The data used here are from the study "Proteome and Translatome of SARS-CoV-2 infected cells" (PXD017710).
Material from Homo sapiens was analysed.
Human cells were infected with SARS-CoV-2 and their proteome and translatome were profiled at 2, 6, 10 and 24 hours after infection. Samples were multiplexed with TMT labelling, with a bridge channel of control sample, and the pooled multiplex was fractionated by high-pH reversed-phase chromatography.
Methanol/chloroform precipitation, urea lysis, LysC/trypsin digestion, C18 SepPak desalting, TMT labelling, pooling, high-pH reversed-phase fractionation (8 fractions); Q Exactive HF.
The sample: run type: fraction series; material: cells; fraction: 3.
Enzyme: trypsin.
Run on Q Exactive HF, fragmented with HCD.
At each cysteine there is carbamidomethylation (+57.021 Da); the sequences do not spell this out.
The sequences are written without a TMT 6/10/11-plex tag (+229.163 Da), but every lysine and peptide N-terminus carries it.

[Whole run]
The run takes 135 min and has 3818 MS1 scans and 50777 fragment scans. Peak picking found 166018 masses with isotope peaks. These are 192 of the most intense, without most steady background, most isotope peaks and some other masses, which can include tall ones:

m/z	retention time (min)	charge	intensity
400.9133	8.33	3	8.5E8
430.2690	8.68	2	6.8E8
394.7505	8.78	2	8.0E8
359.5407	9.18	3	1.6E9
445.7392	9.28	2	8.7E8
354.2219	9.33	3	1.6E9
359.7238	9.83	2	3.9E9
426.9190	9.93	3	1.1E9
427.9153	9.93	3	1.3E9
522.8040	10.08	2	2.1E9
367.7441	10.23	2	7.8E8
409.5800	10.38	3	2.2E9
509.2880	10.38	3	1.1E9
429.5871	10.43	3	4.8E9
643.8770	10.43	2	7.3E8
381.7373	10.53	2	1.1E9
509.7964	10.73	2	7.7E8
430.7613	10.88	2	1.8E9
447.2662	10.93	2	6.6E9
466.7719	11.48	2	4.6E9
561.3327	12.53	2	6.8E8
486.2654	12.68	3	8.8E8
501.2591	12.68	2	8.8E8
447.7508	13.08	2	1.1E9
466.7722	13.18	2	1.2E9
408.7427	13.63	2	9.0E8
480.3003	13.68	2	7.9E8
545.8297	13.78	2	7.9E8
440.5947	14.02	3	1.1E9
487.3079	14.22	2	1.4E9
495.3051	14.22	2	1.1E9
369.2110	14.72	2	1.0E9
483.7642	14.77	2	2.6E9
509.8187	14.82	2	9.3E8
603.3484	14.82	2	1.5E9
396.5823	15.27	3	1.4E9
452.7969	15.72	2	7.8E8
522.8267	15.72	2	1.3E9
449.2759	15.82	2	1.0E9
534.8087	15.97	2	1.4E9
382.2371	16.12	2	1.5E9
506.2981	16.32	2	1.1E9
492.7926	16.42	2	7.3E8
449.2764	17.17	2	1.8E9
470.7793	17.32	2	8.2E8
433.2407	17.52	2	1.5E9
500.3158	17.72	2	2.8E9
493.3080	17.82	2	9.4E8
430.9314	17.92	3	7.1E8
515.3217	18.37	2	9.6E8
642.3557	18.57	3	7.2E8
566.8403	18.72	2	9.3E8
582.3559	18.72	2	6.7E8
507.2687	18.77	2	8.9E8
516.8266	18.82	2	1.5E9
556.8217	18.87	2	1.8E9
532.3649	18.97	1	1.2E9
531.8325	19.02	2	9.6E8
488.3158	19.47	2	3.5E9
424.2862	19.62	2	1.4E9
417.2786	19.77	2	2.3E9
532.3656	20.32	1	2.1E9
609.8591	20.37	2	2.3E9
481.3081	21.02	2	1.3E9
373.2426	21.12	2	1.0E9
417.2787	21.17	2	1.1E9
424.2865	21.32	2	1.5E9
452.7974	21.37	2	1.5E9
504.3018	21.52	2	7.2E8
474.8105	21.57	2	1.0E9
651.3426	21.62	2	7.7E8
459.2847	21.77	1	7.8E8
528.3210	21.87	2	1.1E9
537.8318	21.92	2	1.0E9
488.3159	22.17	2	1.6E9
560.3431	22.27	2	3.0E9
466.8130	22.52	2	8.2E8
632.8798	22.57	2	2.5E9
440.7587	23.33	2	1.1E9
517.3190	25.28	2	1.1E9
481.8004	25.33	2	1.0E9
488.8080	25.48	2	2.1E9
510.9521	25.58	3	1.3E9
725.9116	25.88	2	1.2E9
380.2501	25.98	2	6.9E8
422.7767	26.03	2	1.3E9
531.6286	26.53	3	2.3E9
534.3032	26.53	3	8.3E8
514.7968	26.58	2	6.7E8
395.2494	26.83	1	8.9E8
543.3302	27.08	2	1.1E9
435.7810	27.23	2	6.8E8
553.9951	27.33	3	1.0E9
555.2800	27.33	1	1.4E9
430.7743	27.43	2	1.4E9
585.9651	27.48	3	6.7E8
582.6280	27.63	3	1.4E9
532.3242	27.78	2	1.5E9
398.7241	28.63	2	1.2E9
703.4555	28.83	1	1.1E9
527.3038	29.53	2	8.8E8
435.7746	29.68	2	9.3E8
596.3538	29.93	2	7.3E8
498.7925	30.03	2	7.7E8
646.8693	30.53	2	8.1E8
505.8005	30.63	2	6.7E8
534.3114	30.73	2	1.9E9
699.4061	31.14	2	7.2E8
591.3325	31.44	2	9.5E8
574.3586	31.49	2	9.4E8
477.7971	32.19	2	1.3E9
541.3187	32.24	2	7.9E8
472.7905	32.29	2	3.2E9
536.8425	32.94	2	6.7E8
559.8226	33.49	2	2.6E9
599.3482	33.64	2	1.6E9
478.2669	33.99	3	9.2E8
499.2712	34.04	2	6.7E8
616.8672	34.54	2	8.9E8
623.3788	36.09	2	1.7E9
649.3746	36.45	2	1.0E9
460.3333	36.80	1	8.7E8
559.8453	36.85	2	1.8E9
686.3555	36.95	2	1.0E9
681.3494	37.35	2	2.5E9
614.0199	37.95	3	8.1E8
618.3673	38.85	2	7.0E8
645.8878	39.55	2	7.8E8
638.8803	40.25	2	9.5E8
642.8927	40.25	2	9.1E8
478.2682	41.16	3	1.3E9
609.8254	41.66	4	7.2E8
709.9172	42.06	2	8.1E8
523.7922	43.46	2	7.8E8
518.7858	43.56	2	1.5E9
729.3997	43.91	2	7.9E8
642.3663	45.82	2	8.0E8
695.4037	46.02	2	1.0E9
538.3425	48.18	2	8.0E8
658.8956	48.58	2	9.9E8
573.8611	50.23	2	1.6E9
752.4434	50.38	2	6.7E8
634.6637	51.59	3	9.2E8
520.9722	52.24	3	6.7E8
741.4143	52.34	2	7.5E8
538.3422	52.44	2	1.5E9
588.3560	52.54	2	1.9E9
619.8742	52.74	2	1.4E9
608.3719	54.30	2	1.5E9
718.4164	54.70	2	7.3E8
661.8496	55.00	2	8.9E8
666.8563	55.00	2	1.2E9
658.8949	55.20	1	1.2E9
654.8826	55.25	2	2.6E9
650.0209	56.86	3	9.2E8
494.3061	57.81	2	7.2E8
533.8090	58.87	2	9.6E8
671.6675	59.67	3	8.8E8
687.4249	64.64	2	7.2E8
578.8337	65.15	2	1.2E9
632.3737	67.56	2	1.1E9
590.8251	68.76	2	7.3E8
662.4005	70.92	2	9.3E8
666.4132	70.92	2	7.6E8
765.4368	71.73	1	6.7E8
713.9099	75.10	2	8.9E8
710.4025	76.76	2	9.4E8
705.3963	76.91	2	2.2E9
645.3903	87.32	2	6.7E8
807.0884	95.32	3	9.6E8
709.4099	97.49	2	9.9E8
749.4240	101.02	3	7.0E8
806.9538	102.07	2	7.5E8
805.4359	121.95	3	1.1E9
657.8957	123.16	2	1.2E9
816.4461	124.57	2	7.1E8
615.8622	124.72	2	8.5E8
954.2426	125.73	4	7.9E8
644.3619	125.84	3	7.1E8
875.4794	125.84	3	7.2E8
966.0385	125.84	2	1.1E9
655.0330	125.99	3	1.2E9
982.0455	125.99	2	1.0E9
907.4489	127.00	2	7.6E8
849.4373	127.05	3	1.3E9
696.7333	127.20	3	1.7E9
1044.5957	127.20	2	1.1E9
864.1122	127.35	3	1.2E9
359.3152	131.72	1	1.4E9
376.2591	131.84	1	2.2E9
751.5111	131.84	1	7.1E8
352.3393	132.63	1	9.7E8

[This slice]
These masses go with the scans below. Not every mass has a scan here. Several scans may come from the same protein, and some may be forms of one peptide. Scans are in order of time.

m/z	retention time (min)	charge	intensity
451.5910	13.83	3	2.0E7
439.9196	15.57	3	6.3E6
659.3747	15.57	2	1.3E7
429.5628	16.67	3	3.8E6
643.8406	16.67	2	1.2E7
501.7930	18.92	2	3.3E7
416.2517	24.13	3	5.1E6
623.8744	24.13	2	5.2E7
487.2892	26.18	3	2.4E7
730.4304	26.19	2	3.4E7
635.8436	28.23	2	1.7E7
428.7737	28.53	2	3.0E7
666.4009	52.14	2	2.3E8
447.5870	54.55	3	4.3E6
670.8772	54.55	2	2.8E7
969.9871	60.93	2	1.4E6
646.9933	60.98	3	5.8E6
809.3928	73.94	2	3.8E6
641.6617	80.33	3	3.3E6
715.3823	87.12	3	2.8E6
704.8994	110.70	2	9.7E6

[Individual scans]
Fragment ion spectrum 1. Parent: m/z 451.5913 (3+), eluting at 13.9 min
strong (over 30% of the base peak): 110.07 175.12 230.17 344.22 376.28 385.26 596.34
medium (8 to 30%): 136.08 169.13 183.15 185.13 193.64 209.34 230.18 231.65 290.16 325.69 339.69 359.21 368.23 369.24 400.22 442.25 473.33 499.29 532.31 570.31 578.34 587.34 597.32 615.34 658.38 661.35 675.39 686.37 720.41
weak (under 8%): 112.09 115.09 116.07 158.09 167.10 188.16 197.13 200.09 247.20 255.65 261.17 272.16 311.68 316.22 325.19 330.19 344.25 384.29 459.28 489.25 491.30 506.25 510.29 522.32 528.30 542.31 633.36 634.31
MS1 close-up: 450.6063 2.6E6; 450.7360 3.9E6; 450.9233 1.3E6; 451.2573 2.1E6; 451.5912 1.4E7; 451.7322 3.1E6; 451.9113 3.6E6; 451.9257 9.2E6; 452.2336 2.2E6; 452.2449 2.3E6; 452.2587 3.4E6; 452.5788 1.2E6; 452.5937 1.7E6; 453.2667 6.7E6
Likeliest peptide: RYEPSDK (high)
From: Zinc finger CCCH domain-containing protein 18 (ZC3H18, Q86VM9)
Identified fragments: y1 (376.28), y2 (491.30), y3 (578.34), y4 (675.39), b1 2+ (193.64), b3 2+ (339.69), b6 2+ (489.25), b2-NH3 (532.31), b3-NH3 (661.35), imm(R-NH3) (112.09), imm(Y) (136.08), cleaved tag (230.17)

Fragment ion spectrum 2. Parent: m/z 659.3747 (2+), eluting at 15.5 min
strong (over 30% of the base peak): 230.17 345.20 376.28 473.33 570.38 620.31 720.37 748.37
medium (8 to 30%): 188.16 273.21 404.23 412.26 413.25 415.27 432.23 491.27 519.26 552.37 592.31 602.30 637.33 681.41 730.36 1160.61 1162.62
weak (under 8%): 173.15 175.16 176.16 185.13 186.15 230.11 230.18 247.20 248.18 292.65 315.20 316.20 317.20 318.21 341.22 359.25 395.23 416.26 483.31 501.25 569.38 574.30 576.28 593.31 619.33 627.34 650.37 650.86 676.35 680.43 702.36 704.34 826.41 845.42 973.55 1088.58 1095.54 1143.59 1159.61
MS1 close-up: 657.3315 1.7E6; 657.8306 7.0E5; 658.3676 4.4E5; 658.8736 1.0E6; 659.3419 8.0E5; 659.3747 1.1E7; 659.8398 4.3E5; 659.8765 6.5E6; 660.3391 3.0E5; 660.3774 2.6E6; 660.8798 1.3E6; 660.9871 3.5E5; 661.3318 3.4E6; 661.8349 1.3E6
Likeliest peptide: DSSTQPPK (high)
From: Zinc finger CCCH domain-containing protein 18 (ZC3H18, Q86VM9)
Identified fragments: y1 (376.28), y2 (473.33), y3 (570.38), y7 (973.55), b1 (345.20), b2 (432.23), b3 (519.26), b4 (620.31), b5 (748.37), b6 (845.42), y1-NH3 (359.25), y3-H2O (552.37), y4-H2O (680.43), y4-NH3 (681.41), b3-H2O (501.25), b4-H2O (602.30), b5-H2O (730.36), a1 (317.20), a2 (404.23), a3 (491.27), a4 (592.31), a5 (720.37), precursor-H2O 2+ (650.37), precursor-NH3 2+ (650.86), internal-TQ (230.11), cleaved tag (230.17)

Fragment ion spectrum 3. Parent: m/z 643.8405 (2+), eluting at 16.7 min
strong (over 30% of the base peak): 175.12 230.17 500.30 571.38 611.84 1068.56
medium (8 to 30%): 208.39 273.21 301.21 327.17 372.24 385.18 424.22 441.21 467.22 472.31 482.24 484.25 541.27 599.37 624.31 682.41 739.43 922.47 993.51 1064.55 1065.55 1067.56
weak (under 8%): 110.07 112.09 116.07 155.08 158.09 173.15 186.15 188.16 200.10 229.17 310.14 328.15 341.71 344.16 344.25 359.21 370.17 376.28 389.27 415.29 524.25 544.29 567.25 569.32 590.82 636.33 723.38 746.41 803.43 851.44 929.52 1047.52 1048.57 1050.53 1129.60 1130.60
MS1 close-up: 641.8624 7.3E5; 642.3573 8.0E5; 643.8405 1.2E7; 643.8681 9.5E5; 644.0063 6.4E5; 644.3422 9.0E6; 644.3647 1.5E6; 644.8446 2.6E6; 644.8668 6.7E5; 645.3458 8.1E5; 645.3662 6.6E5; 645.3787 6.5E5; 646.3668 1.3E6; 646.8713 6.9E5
Likeliest peptide: AAQVM[+15.9949]GPPDR (high)
From: Far upstream element-binding protein 3 (FUBP3, Q96I24)
Identified fragments: y1 (175.12), y4 (484.25), y5 (541.27), b1 (301.21), b2 (372.24), b3 (500.30), b4 (599.37), b5 (746.41), b6 (803.43), y1-NH3 (158.09), y3-NH3 (370.17), y4-NH3 (467.22), y5-NH3 (524.25), y6-CH4SO (624.31), y7-CH4SO (723.38), y7-H2O 2+ (385.18), y8-CH4SO (851.44), y9-CH4SO (922.47), b5-CH4SO (682.41), b6-CH4SO (739.43), b9-CH4SO (1048.57), a1 (273.21), a2 (344.25), a3 (472.31), a4 (571.38), precursor-CH4SO 2+ (611.84), internal-PPD (310.14), imm(R-NH3) (112.09), cleaved tag (230.17)

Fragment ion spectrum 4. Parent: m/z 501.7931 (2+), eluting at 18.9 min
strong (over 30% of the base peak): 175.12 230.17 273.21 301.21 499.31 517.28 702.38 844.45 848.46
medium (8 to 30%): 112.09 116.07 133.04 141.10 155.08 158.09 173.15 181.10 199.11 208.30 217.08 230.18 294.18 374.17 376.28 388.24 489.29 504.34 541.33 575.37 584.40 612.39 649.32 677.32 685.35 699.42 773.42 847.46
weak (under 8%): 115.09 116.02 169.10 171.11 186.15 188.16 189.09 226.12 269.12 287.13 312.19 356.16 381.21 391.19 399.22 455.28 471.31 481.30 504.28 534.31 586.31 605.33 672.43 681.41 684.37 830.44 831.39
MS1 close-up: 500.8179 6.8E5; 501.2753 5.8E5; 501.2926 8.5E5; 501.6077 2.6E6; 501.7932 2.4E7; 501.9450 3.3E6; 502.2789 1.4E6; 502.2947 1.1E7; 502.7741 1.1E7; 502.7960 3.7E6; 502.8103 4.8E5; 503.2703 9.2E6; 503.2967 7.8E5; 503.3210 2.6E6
Likeliest peptide: APTISER (high)
From: Serine/threonine-protein kinase OSR1 (OXSR1, O95747)
Identified fragments: y1 (175.12), y3 (391.19), y4 (504.28), y5 (605.33), y6 (702.38), b1 (301.21), b3 (499.31), b4 (612.39), b5 (699.42), y1-NH3 (158.09), y2-NH3 (287.13), y3-NH3 (374.17), y6-H2O (684.37), y6-NH3 (685.35), b3-H2O (481.30), b5-H2O (681.41), a1 (273.21), a3 (471.31), a4 (584.40), internal-PTI-H2O (294.18), internal-PTI (312.19), internal-PTIS (399.22), imm(R-NH3) (112.09), cleaved tag (230.17)

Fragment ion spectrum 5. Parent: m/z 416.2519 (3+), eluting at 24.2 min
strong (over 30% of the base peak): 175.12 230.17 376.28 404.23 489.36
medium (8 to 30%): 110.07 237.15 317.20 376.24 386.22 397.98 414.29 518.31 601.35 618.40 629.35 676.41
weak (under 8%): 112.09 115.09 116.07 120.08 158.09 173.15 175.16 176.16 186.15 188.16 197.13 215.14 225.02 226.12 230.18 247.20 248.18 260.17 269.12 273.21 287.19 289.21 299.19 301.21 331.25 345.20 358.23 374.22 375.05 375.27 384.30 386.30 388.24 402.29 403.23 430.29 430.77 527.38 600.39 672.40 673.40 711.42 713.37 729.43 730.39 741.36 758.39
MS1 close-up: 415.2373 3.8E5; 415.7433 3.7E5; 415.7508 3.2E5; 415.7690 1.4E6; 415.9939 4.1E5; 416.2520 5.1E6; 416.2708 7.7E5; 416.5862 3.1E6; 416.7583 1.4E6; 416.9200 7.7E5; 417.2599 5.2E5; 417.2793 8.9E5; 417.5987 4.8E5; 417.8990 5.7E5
Likeliest peptide: SSPQEIK (high)
From: Ubiquitin conjugation factor E4 A (UBE4A, Q14139)
Identified fragments: y1 (376.28), y2 (489.36), y3 (618.40), b1 (317.20), b2 (404.23), b4 (629.35), b5 (758.39), y3-H2O (600.39), y4-NH3 (729.43), b2-H2O (386.22), b5-NH3 (741.36), a1 (289.21), a2 (376.24), a4 (601.35), a5 (730.39), internal-PQ (226.12), cleaved tag (230.17)

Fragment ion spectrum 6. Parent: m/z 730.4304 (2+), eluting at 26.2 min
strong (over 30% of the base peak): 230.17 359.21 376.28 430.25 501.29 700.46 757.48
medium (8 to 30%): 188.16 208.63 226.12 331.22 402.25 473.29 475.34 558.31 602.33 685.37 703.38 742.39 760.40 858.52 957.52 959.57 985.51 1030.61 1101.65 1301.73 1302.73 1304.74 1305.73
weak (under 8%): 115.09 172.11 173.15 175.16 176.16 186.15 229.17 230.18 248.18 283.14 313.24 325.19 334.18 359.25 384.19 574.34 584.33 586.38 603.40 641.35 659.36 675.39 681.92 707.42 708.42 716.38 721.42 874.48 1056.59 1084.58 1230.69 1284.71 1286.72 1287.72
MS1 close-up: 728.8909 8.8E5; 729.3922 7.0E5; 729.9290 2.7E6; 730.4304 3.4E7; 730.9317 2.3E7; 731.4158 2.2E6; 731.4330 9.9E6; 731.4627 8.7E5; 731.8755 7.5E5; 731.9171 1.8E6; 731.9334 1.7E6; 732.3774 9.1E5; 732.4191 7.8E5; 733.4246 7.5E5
Likeliest peptide: EAATTGPQVK (high)
From: Zinc finger CCCH domain-containing protein 18 (ZC3H18, Q86VM9)
Identified fragments: y1 (376.28), y2 (475.34), y3 (603.40), y4 (700.46), y5 (757.48), y6 (858.52), y7 (959.57), y8 (1030.61), y9 (1101.65), b1 (359.21), b2 (430.25), b3 (501.29), b4 (602.33), b5 (703.38), b6 (760.40), b8 (985.51), b9 (1084.58), y1-NH3 (359.25), y3-NH3 (586.38), b4-H2O (584.33), b5-H2O (685.37), b6-H2O (742.39), a1 (331.22), a2 (402.25), a3 (473.29), a4 (574.34), a5 (675.39), a8 (957.52), a9 (1056.59), precursor-H2O 2+ (721.42), internal-PQ (226.12), internal-GPQ (283.14), internal-PQV (325.19), internal-TGPQ (384.19), cleaved tag (230.17)

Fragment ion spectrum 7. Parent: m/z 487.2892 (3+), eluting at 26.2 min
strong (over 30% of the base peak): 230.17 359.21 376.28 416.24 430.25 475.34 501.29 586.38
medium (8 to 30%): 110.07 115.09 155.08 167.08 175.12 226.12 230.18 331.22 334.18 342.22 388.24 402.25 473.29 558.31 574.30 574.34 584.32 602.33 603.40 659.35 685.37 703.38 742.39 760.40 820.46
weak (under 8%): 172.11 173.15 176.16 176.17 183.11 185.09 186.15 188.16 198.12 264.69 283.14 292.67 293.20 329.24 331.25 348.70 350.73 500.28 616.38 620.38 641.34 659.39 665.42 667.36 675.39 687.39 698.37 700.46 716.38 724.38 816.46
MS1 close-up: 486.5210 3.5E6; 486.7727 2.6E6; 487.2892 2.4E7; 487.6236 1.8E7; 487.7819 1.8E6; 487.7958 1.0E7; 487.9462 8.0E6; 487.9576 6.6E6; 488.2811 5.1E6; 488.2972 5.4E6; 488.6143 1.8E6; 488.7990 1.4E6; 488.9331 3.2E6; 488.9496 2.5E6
The same neutral mass as scan 6, at another charge and at about the same time. Shared peaks include that scan's b3, b4, b5, b6, y1, y2, y3 and y4.
Likeliest peptide: EAATTGPQVK (high)
From: Zinc finger CCCH domain-containing protein 18 (ZC3H18, Q86VM9)
Identified fragments: y1 (376.28), y2 (475.34), y3 (603.40), y4 (700.46), y4 2+ (350.73), b1 (359.21), b2 (430.25), b3 (501.29), b4 (602.33), b5 (703.38), b6 (760.40), y3-NH3 (586.38), y4-NH3 2+ (342.22), b4-H2O (584.32), b5-H2O (685.37), b6-H2O (742.39), a1 (331.22), a2 (402.25), a3 (473.29), a4 (574.34), a5 (675.39), internal-GP (155.08), internal-PQ-CO (198.12), internal-PQ (226.12), internal-GPQ (283.14), cleaved tag (230.17)

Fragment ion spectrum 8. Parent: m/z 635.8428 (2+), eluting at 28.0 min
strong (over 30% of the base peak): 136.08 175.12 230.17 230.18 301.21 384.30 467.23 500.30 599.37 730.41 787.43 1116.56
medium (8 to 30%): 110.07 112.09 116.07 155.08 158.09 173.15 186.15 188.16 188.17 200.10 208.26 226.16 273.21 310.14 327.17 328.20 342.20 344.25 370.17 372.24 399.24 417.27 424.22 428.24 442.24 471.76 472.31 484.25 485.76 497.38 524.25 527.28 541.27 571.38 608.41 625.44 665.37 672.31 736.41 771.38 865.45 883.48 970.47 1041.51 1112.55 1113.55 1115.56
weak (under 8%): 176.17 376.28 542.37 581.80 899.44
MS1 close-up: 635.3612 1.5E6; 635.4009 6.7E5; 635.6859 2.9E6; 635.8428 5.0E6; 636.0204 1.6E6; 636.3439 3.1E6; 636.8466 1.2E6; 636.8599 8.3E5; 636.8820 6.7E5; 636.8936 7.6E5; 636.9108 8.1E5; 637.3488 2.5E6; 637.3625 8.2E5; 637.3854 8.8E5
Relative to scan 3, this peptide measures about 16.00 Da lighter. Recurring here: scan 3's b1, b2, b3, b4, y1, y4 and y5. Moved by the same mass: that scan's b5 to 730.41, b6 to 787.43.
Likeliest peptide: AAQVMGPPDR (high)
From: Far upstream element-binding protein 3 (FUBP3, Q96I24)
Identified fragments: y1 (175.12), y4 (484.25), y5 (541.27), y6 (672.31), y7 (771.38), y8 (899.44), y9 (970.47), b1 (301.21), b2 (372.24), b3 (500.30), b4 (599.37), b5 (730.41), b6 (787.43), y1-NH3 (158.09), y3-NH3 (370.17), y4-NH3 (467.23), y5-NH3 (524.25), a1 (273.21), a2 (344.25), a3 (472.31), a4 (571.38), internal-GP (155.08), internal-AQ (200.10), internal-PPD (310.14), imm(R-NH3) (112.09), cleaved tag (230.17)

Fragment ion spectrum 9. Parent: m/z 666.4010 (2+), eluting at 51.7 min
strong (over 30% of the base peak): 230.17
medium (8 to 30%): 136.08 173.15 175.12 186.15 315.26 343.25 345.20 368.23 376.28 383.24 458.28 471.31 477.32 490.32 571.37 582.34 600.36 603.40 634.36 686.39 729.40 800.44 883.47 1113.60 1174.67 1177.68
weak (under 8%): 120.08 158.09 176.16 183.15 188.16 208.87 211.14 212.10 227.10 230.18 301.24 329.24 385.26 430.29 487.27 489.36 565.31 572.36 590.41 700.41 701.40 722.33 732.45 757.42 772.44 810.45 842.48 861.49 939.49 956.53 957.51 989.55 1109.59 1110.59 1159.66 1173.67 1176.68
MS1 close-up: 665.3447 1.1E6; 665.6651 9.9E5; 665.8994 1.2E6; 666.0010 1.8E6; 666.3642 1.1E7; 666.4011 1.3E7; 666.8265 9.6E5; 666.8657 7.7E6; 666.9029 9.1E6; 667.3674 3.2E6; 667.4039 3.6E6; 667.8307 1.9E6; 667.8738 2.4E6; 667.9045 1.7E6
Likeliest peptide: LQEELNK (low); else IQEELNK (low)
From: Origin recognition complex subunit 3 (ORC3, Q9UBD5) (or a close relative)
Identified fragments (first sequence): y1 (376.28), y2 (490.32), y3 (603.40), y4 (732.45), y5 (861.49), y6 (989.55), b1 (343.25), b2 (471.31), b3 (600.36), b4 (729.40), b5 (842.48), b6 (956.53), a1 (315.26), a3 (572.36), a4 (701.40), cleaved tag (230.17)
Likely also present: VELDNM[+15.9949]PLR [z=2] - y1 (175.12), y3 (385.26), b2 (458.28), b3 (571.37), b4 (686.39), b5 (800.44)

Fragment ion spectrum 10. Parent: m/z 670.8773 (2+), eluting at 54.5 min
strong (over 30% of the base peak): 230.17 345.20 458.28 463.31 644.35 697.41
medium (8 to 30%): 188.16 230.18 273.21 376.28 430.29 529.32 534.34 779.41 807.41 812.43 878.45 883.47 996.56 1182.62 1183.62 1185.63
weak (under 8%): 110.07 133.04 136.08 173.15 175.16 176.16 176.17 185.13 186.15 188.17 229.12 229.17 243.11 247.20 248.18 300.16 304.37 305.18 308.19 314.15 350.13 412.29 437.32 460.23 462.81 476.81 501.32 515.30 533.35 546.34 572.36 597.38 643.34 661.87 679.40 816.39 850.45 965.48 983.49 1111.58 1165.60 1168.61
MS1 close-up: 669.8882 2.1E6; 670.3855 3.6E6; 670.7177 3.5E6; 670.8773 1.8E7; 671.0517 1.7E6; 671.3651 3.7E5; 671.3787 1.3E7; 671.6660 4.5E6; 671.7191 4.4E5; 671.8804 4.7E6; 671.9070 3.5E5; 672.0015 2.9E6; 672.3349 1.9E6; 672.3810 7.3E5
Likeliest peptide: DLADYASK (high)
From: Ubiquitin conjugation factor E4 A (UBE4A, Q14139)
Identified fragments: y1 (376.28), y2 (463.31), y3 (534.34), y4 (697.41), y5 (812.43), y6 (883.47), y7 (996.56), b1 (345.20), b2 (458.28), b3 (529.32), b4 (644.35), b5 (807.41), b6 (878.45), b7 (965.48), y4-H2O (679.40), a2 (430.29), a3 (501.32), a5 (779.41), a6 (850.45), precursor-H2O 2+ (661.87), internal-LA (185.13), internal-LAD (300.16), internal-ADY (350.13), imm(Y) (136.08), cleaved tag (230.17)

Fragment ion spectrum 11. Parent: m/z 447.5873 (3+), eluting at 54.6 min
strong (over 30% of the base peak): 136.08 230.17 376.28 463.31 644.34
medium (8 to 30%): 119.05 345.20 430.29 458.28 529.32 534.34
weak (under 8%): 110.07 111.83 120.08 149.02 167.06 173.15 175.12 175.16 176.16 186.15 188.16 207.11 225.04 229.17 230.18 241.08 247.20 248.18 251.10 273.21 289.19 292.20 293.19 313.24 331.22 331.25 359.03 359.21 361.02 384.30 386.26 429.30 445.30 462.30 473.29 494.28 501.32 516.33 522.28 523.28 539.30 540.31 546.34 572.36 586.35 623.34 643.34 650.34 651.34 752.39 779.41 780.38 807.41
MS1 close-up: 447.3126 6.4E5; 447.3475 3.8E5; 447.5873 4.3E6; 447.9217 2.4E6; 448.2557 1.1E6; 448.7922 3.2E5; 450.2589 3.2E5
Same neutral mass as scan 10, in a different charge state and at about the same time. Recurring here: that scan's b1, b2, b3, b4, b5, y1, y2 and y3.
Likeliest peptide: DLADYASK (high)
From: Ubiquitin conjugation factor E4 A (UBE4A, Q14139)
Identified fragments: y1 (376.28), y2 (463.31), y3 (534.34), b1 (345.20), b2 (458.28), b3 (529.32), b4 (644.34), b5 (807.41), y2-H2O (445.30), y3-H2O (516.33), a2 (430.29), a3 (501.32), a5 (779.41), imm(Y) (136.08), cleaved tag (230.17)

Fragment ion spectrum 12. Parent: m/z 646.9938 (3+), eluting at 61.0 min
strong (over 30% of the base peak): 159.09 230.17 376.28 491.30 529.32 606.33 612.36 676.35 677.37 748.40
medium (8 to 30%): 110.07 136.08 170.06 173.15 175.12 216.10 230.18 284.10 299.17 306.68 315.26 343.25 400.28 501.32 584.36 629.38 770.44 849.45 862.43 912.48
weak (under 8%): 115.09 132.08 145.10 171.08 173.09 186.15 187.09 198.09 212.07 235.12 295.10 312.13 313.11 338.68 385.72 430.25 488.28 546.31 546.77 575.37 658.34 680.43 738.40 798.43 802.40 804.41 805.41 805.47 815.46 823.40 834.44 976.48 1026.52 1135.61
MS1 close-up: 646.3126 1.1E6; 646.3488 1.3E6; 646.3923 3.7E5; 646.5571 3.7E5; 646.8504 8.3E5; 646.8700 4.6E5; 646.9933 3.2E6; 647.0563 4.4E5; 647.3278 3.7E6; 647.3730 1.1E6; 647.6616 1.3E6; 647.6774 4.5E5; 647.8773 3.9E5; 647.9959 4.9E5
Likeliest peptide: LGEM[+15.9949]WNNTAADDK (high)
From: High mobility group protein B1 (HMGB1, P09429) (or a close relative)
Identified fragments: y1 (376.28), y2 (491.30), y3 (606.33), y4 (677.37), y5 (748.40), y6 (849.45), b1 (343.25), b2 (400.28), b3 (529.32), b4 (676.35), b5 (862.43), b6 (976.48), b4-CH4SO (612.36), b4-H2O (658.34), b5-CH4SO (798.43), b6-CH4SO (912.48), b7-CH4SO (1026.52), a1 (315.26), a3 (501.32), a5 (834.44), internal-TA-CO (145.10), internal-TA (173.09), internal-NT-H2O (198.09), internal-NT (216.10), imm(W) (159.09), cleaved tag (230.17)

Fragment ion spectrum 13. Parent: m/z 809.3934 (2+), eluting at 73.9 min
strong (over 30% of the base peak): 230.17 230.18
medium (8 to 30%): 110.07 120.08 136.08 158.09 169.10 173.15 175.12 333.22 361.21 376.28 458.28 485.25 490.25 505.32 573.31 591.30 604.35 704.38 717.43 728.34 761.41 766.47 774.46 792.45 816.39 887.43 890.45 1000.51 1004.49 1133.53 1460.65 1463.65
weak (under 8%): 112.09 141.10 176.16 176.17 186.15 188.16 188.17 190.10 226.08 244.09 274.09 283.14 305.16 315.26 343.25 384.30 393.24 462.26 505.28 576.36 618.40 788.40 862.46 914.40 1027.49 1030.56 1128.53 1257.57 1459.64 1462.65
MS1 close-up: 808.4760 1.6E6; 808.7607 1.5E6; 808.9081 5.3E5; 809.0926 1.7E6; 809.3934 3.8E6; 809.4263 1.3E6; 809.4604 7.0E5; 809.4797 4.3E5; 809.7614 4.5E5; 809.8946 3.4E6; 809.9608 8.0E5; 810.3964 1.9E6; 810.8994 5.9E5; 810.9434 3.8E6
Likeliest peptide: METLGENEYFR (high)
From: E3 ubiquitin-protein ligase CBL (CBL, P22681)
Identified fragments: y1 (175.12), y3 (485.25), y5 (728.34), y7 (914.40), y8 (1027.49), y9 (1128.53), y10 (1257.57), b1 (361.21), b2 (490.25), b3 (591.30), b4 (704.38), b5 (761.41), b6 (890.45), b7 (1004.49), b8 (1133.53), y1-NH3 (158.09), y2-NH3 (305.16), a1 (333.22), a2 (462.26), a6 (862.46), imm(R-NH3) (112.09), imm(F) (120.08), imm(Y) (136.08), cleaved tag (230.17)

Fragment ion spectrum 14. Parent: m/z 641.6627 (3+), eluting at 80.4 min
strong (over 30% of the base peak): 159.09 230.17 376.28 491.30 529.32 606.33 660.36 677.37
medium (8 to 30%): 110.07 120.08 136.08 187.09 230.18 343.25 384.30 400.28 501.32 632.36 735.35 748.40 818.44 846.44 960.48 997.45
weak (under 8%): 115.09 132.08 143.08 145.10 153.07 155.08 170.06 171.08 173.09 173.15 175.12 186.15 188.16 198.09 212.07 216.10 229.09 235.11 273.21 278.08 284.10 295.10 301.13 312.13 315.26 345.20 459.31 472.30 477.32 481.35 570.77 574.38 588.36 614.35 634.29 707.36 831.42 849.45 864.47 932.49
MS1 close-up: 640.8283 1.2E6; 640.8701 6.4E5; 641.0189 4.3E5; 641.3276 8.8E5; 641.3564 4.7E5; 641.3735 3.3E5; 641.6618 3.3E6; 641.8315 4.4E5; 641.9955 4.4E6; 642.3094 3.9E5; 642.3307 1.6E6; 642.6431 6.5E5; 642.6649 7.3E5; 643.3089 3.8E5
Compared with scan 12, the neutral mass is about 15.99 Da lighter. Shared peaks include scan 12's b2, b3, y1, y2, y3, y4, y5 and y6. Shifted by that mass: that scan's b4 to 660.36, b5 to 846.44, b6 to 960.48.
Likeliest peptide: LGEMWNNTAADDK (high)
From: High mobility group protein B1 (HMGB1, P09429) (or a close relative)
Identified fragments: y1 (376.28), y2 (491.30), y3 (606.33), y4 (677.37), y5 (748.40), y6 (849.45), b1 (343.25), b2 (400.28), b3 (529.32), b4 (660.36), b5 (846.44), b6 (960.48), a1 (315.26), a3 (501.32), a4 (632.36), a5 (818.44), a6 (932.49), internal-AA-CO (115.09), internal-AA (143.08), internal-TA-CO (145.10), internal-TA-H2O (155.08), internal-TA (173.09), internal-NT-H2O (198.09), internal-NT (216.10), internal-NN (229.09), internal-WN (301.13), imm(W) (159.09), cleaved tag (230.17)

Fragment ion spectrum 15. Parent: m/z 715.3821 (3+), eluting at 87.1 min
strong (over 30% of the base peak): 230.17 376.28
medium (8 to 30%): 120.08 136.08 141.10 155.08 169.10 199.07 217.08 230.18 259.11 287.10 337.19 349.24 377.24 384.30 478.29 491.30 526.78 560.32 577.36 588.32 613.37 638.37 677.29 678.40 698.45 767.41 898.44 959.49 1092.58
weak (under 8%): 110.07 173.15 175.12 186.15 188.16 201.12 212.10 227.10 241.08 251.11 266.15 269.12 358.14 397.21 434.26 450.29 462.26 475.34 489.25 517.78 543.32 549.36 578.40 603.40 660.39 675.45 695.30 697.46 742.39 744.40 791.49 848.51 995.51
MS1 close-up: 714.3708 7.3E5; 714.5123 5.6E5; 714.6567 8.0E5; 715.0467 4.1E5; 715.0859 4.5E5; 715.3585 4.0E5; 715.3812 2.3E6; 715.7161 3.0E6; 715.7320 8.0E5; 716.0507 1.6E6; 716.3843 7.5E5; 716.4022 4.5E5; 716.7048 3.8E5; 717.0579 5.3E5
Likeliest peptide: FTVTIGEDEREFDK (high)
From: Zinc finger CCCH domain-containing protein 18 (ZC3H18, Q86VM9)
Identified fragments: y1 (376.28), y2 (491.30), y3 (638.37), y4 (767.41), y5 2+ (462.26), y6 2+ (526.78), b1 (377.24), b2 (478.29), b3 (577.36), b4 (678.40), b5 (791.49), b6 (848.51), b8 (1092.58), y6-H2O 2+ (517.78), b4-H2O (660.39), a1 (349.24), a2 (450.29), a3 (549.36), imm(F) (120.08), cleaved tag (230.17)
Likely also present: DSGVPGLEADTTGIQVK [z=3] - y2 (475.34), b3 (489.25), b4 (588.32), y3 (603.40), b6 (742.39)

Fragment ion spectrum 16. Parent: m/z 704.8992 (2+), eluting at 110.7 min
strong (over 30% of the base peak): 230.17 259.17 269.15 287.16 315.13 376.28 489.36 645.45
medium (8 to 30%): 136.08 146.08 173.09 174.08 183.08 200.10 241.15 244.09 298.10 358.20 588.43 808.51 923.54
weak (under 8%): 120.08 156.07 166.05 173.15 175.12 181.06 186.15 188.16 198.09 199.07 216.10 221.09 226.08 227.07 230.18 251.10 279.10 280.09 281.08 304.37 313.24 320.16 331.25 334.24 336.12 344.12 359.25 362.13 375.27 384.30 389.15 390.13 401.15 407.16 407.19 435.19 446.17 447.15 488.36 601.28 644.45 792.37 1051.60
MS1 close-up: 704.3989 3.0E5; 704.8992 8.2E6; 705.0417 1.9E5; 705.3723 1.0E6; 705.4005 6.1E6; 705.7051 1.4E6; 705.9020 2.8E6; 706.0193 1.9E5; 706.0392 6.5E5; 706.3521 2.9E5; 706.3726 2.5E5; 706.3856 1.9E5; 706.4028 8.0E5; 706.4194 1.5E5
Likeliest peptide: unknown

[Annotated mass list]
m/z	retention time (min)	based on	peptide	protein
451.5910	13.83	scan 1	RYEPSDK	ZC3H18
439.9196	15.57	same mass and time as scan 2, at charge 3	DSSTQPPK	ZC3H18
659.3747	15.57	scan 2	DSSTQPPK	ZC3H18
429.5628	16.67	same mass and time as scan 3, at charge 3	AAQVM[+15.9949]GPPDR	FUBP3
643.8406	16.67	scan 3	AAQVM[+15.9949]GPPDR	FUBP3
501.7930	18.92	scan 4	APTISER	OXSR1
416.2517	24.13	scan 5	SSPQEIK	UBE4A
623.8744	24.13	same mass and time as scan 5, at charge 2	SSPQEIK	UBE4A
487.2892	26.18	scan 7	EAATTGPQVK	ZC3H18
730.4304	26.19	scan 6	EAATTGPQVK	ZC3H18
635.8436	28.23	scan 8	AAQVMGPPDR	FUBP3
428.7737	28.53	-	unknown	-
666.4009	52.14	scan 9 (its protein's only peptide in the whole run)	LQEELNK (I or L uncertain)	ORC3 (or a close relative) (rests on one peptide)
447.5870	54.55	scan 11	DLADYASK	UBE4A
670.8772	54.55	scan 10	DLADYASK	UBE4A
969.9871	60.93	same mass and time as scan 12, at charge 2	LGEM[+15.9949]WNNTAADDK	HMGB1 (or a close relative)
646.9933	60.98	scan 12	LGEM[+15.9949]WNNTAADDK	HMGB1 (or a close relative)
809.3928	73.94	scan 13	METLGENEYFR	CBL
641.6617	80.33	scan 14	LGEMWNNTAADDK	HMGB1 (or a close relative)
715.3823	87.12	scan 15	FTVTIGEDEREFDK	ZC3H18
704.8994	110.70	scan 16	unknown	-

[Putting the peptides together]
- Scans 1, 2, 6, 7 and 15: 4 peptides of Zinc finger CCCH domain-containing protein 18 (ZC3H18, Q86VM9). These scans cover residues 330-343, 501-510, 773-780 and 832-838 of its 953 residues.
- Scans 5, 10 and 11: 2 peptides of Ubiquitin conjugation factor E4 A (UBE4A, Q14139). These scans cover residues 358-364 and 767-774 of its 1066 residues.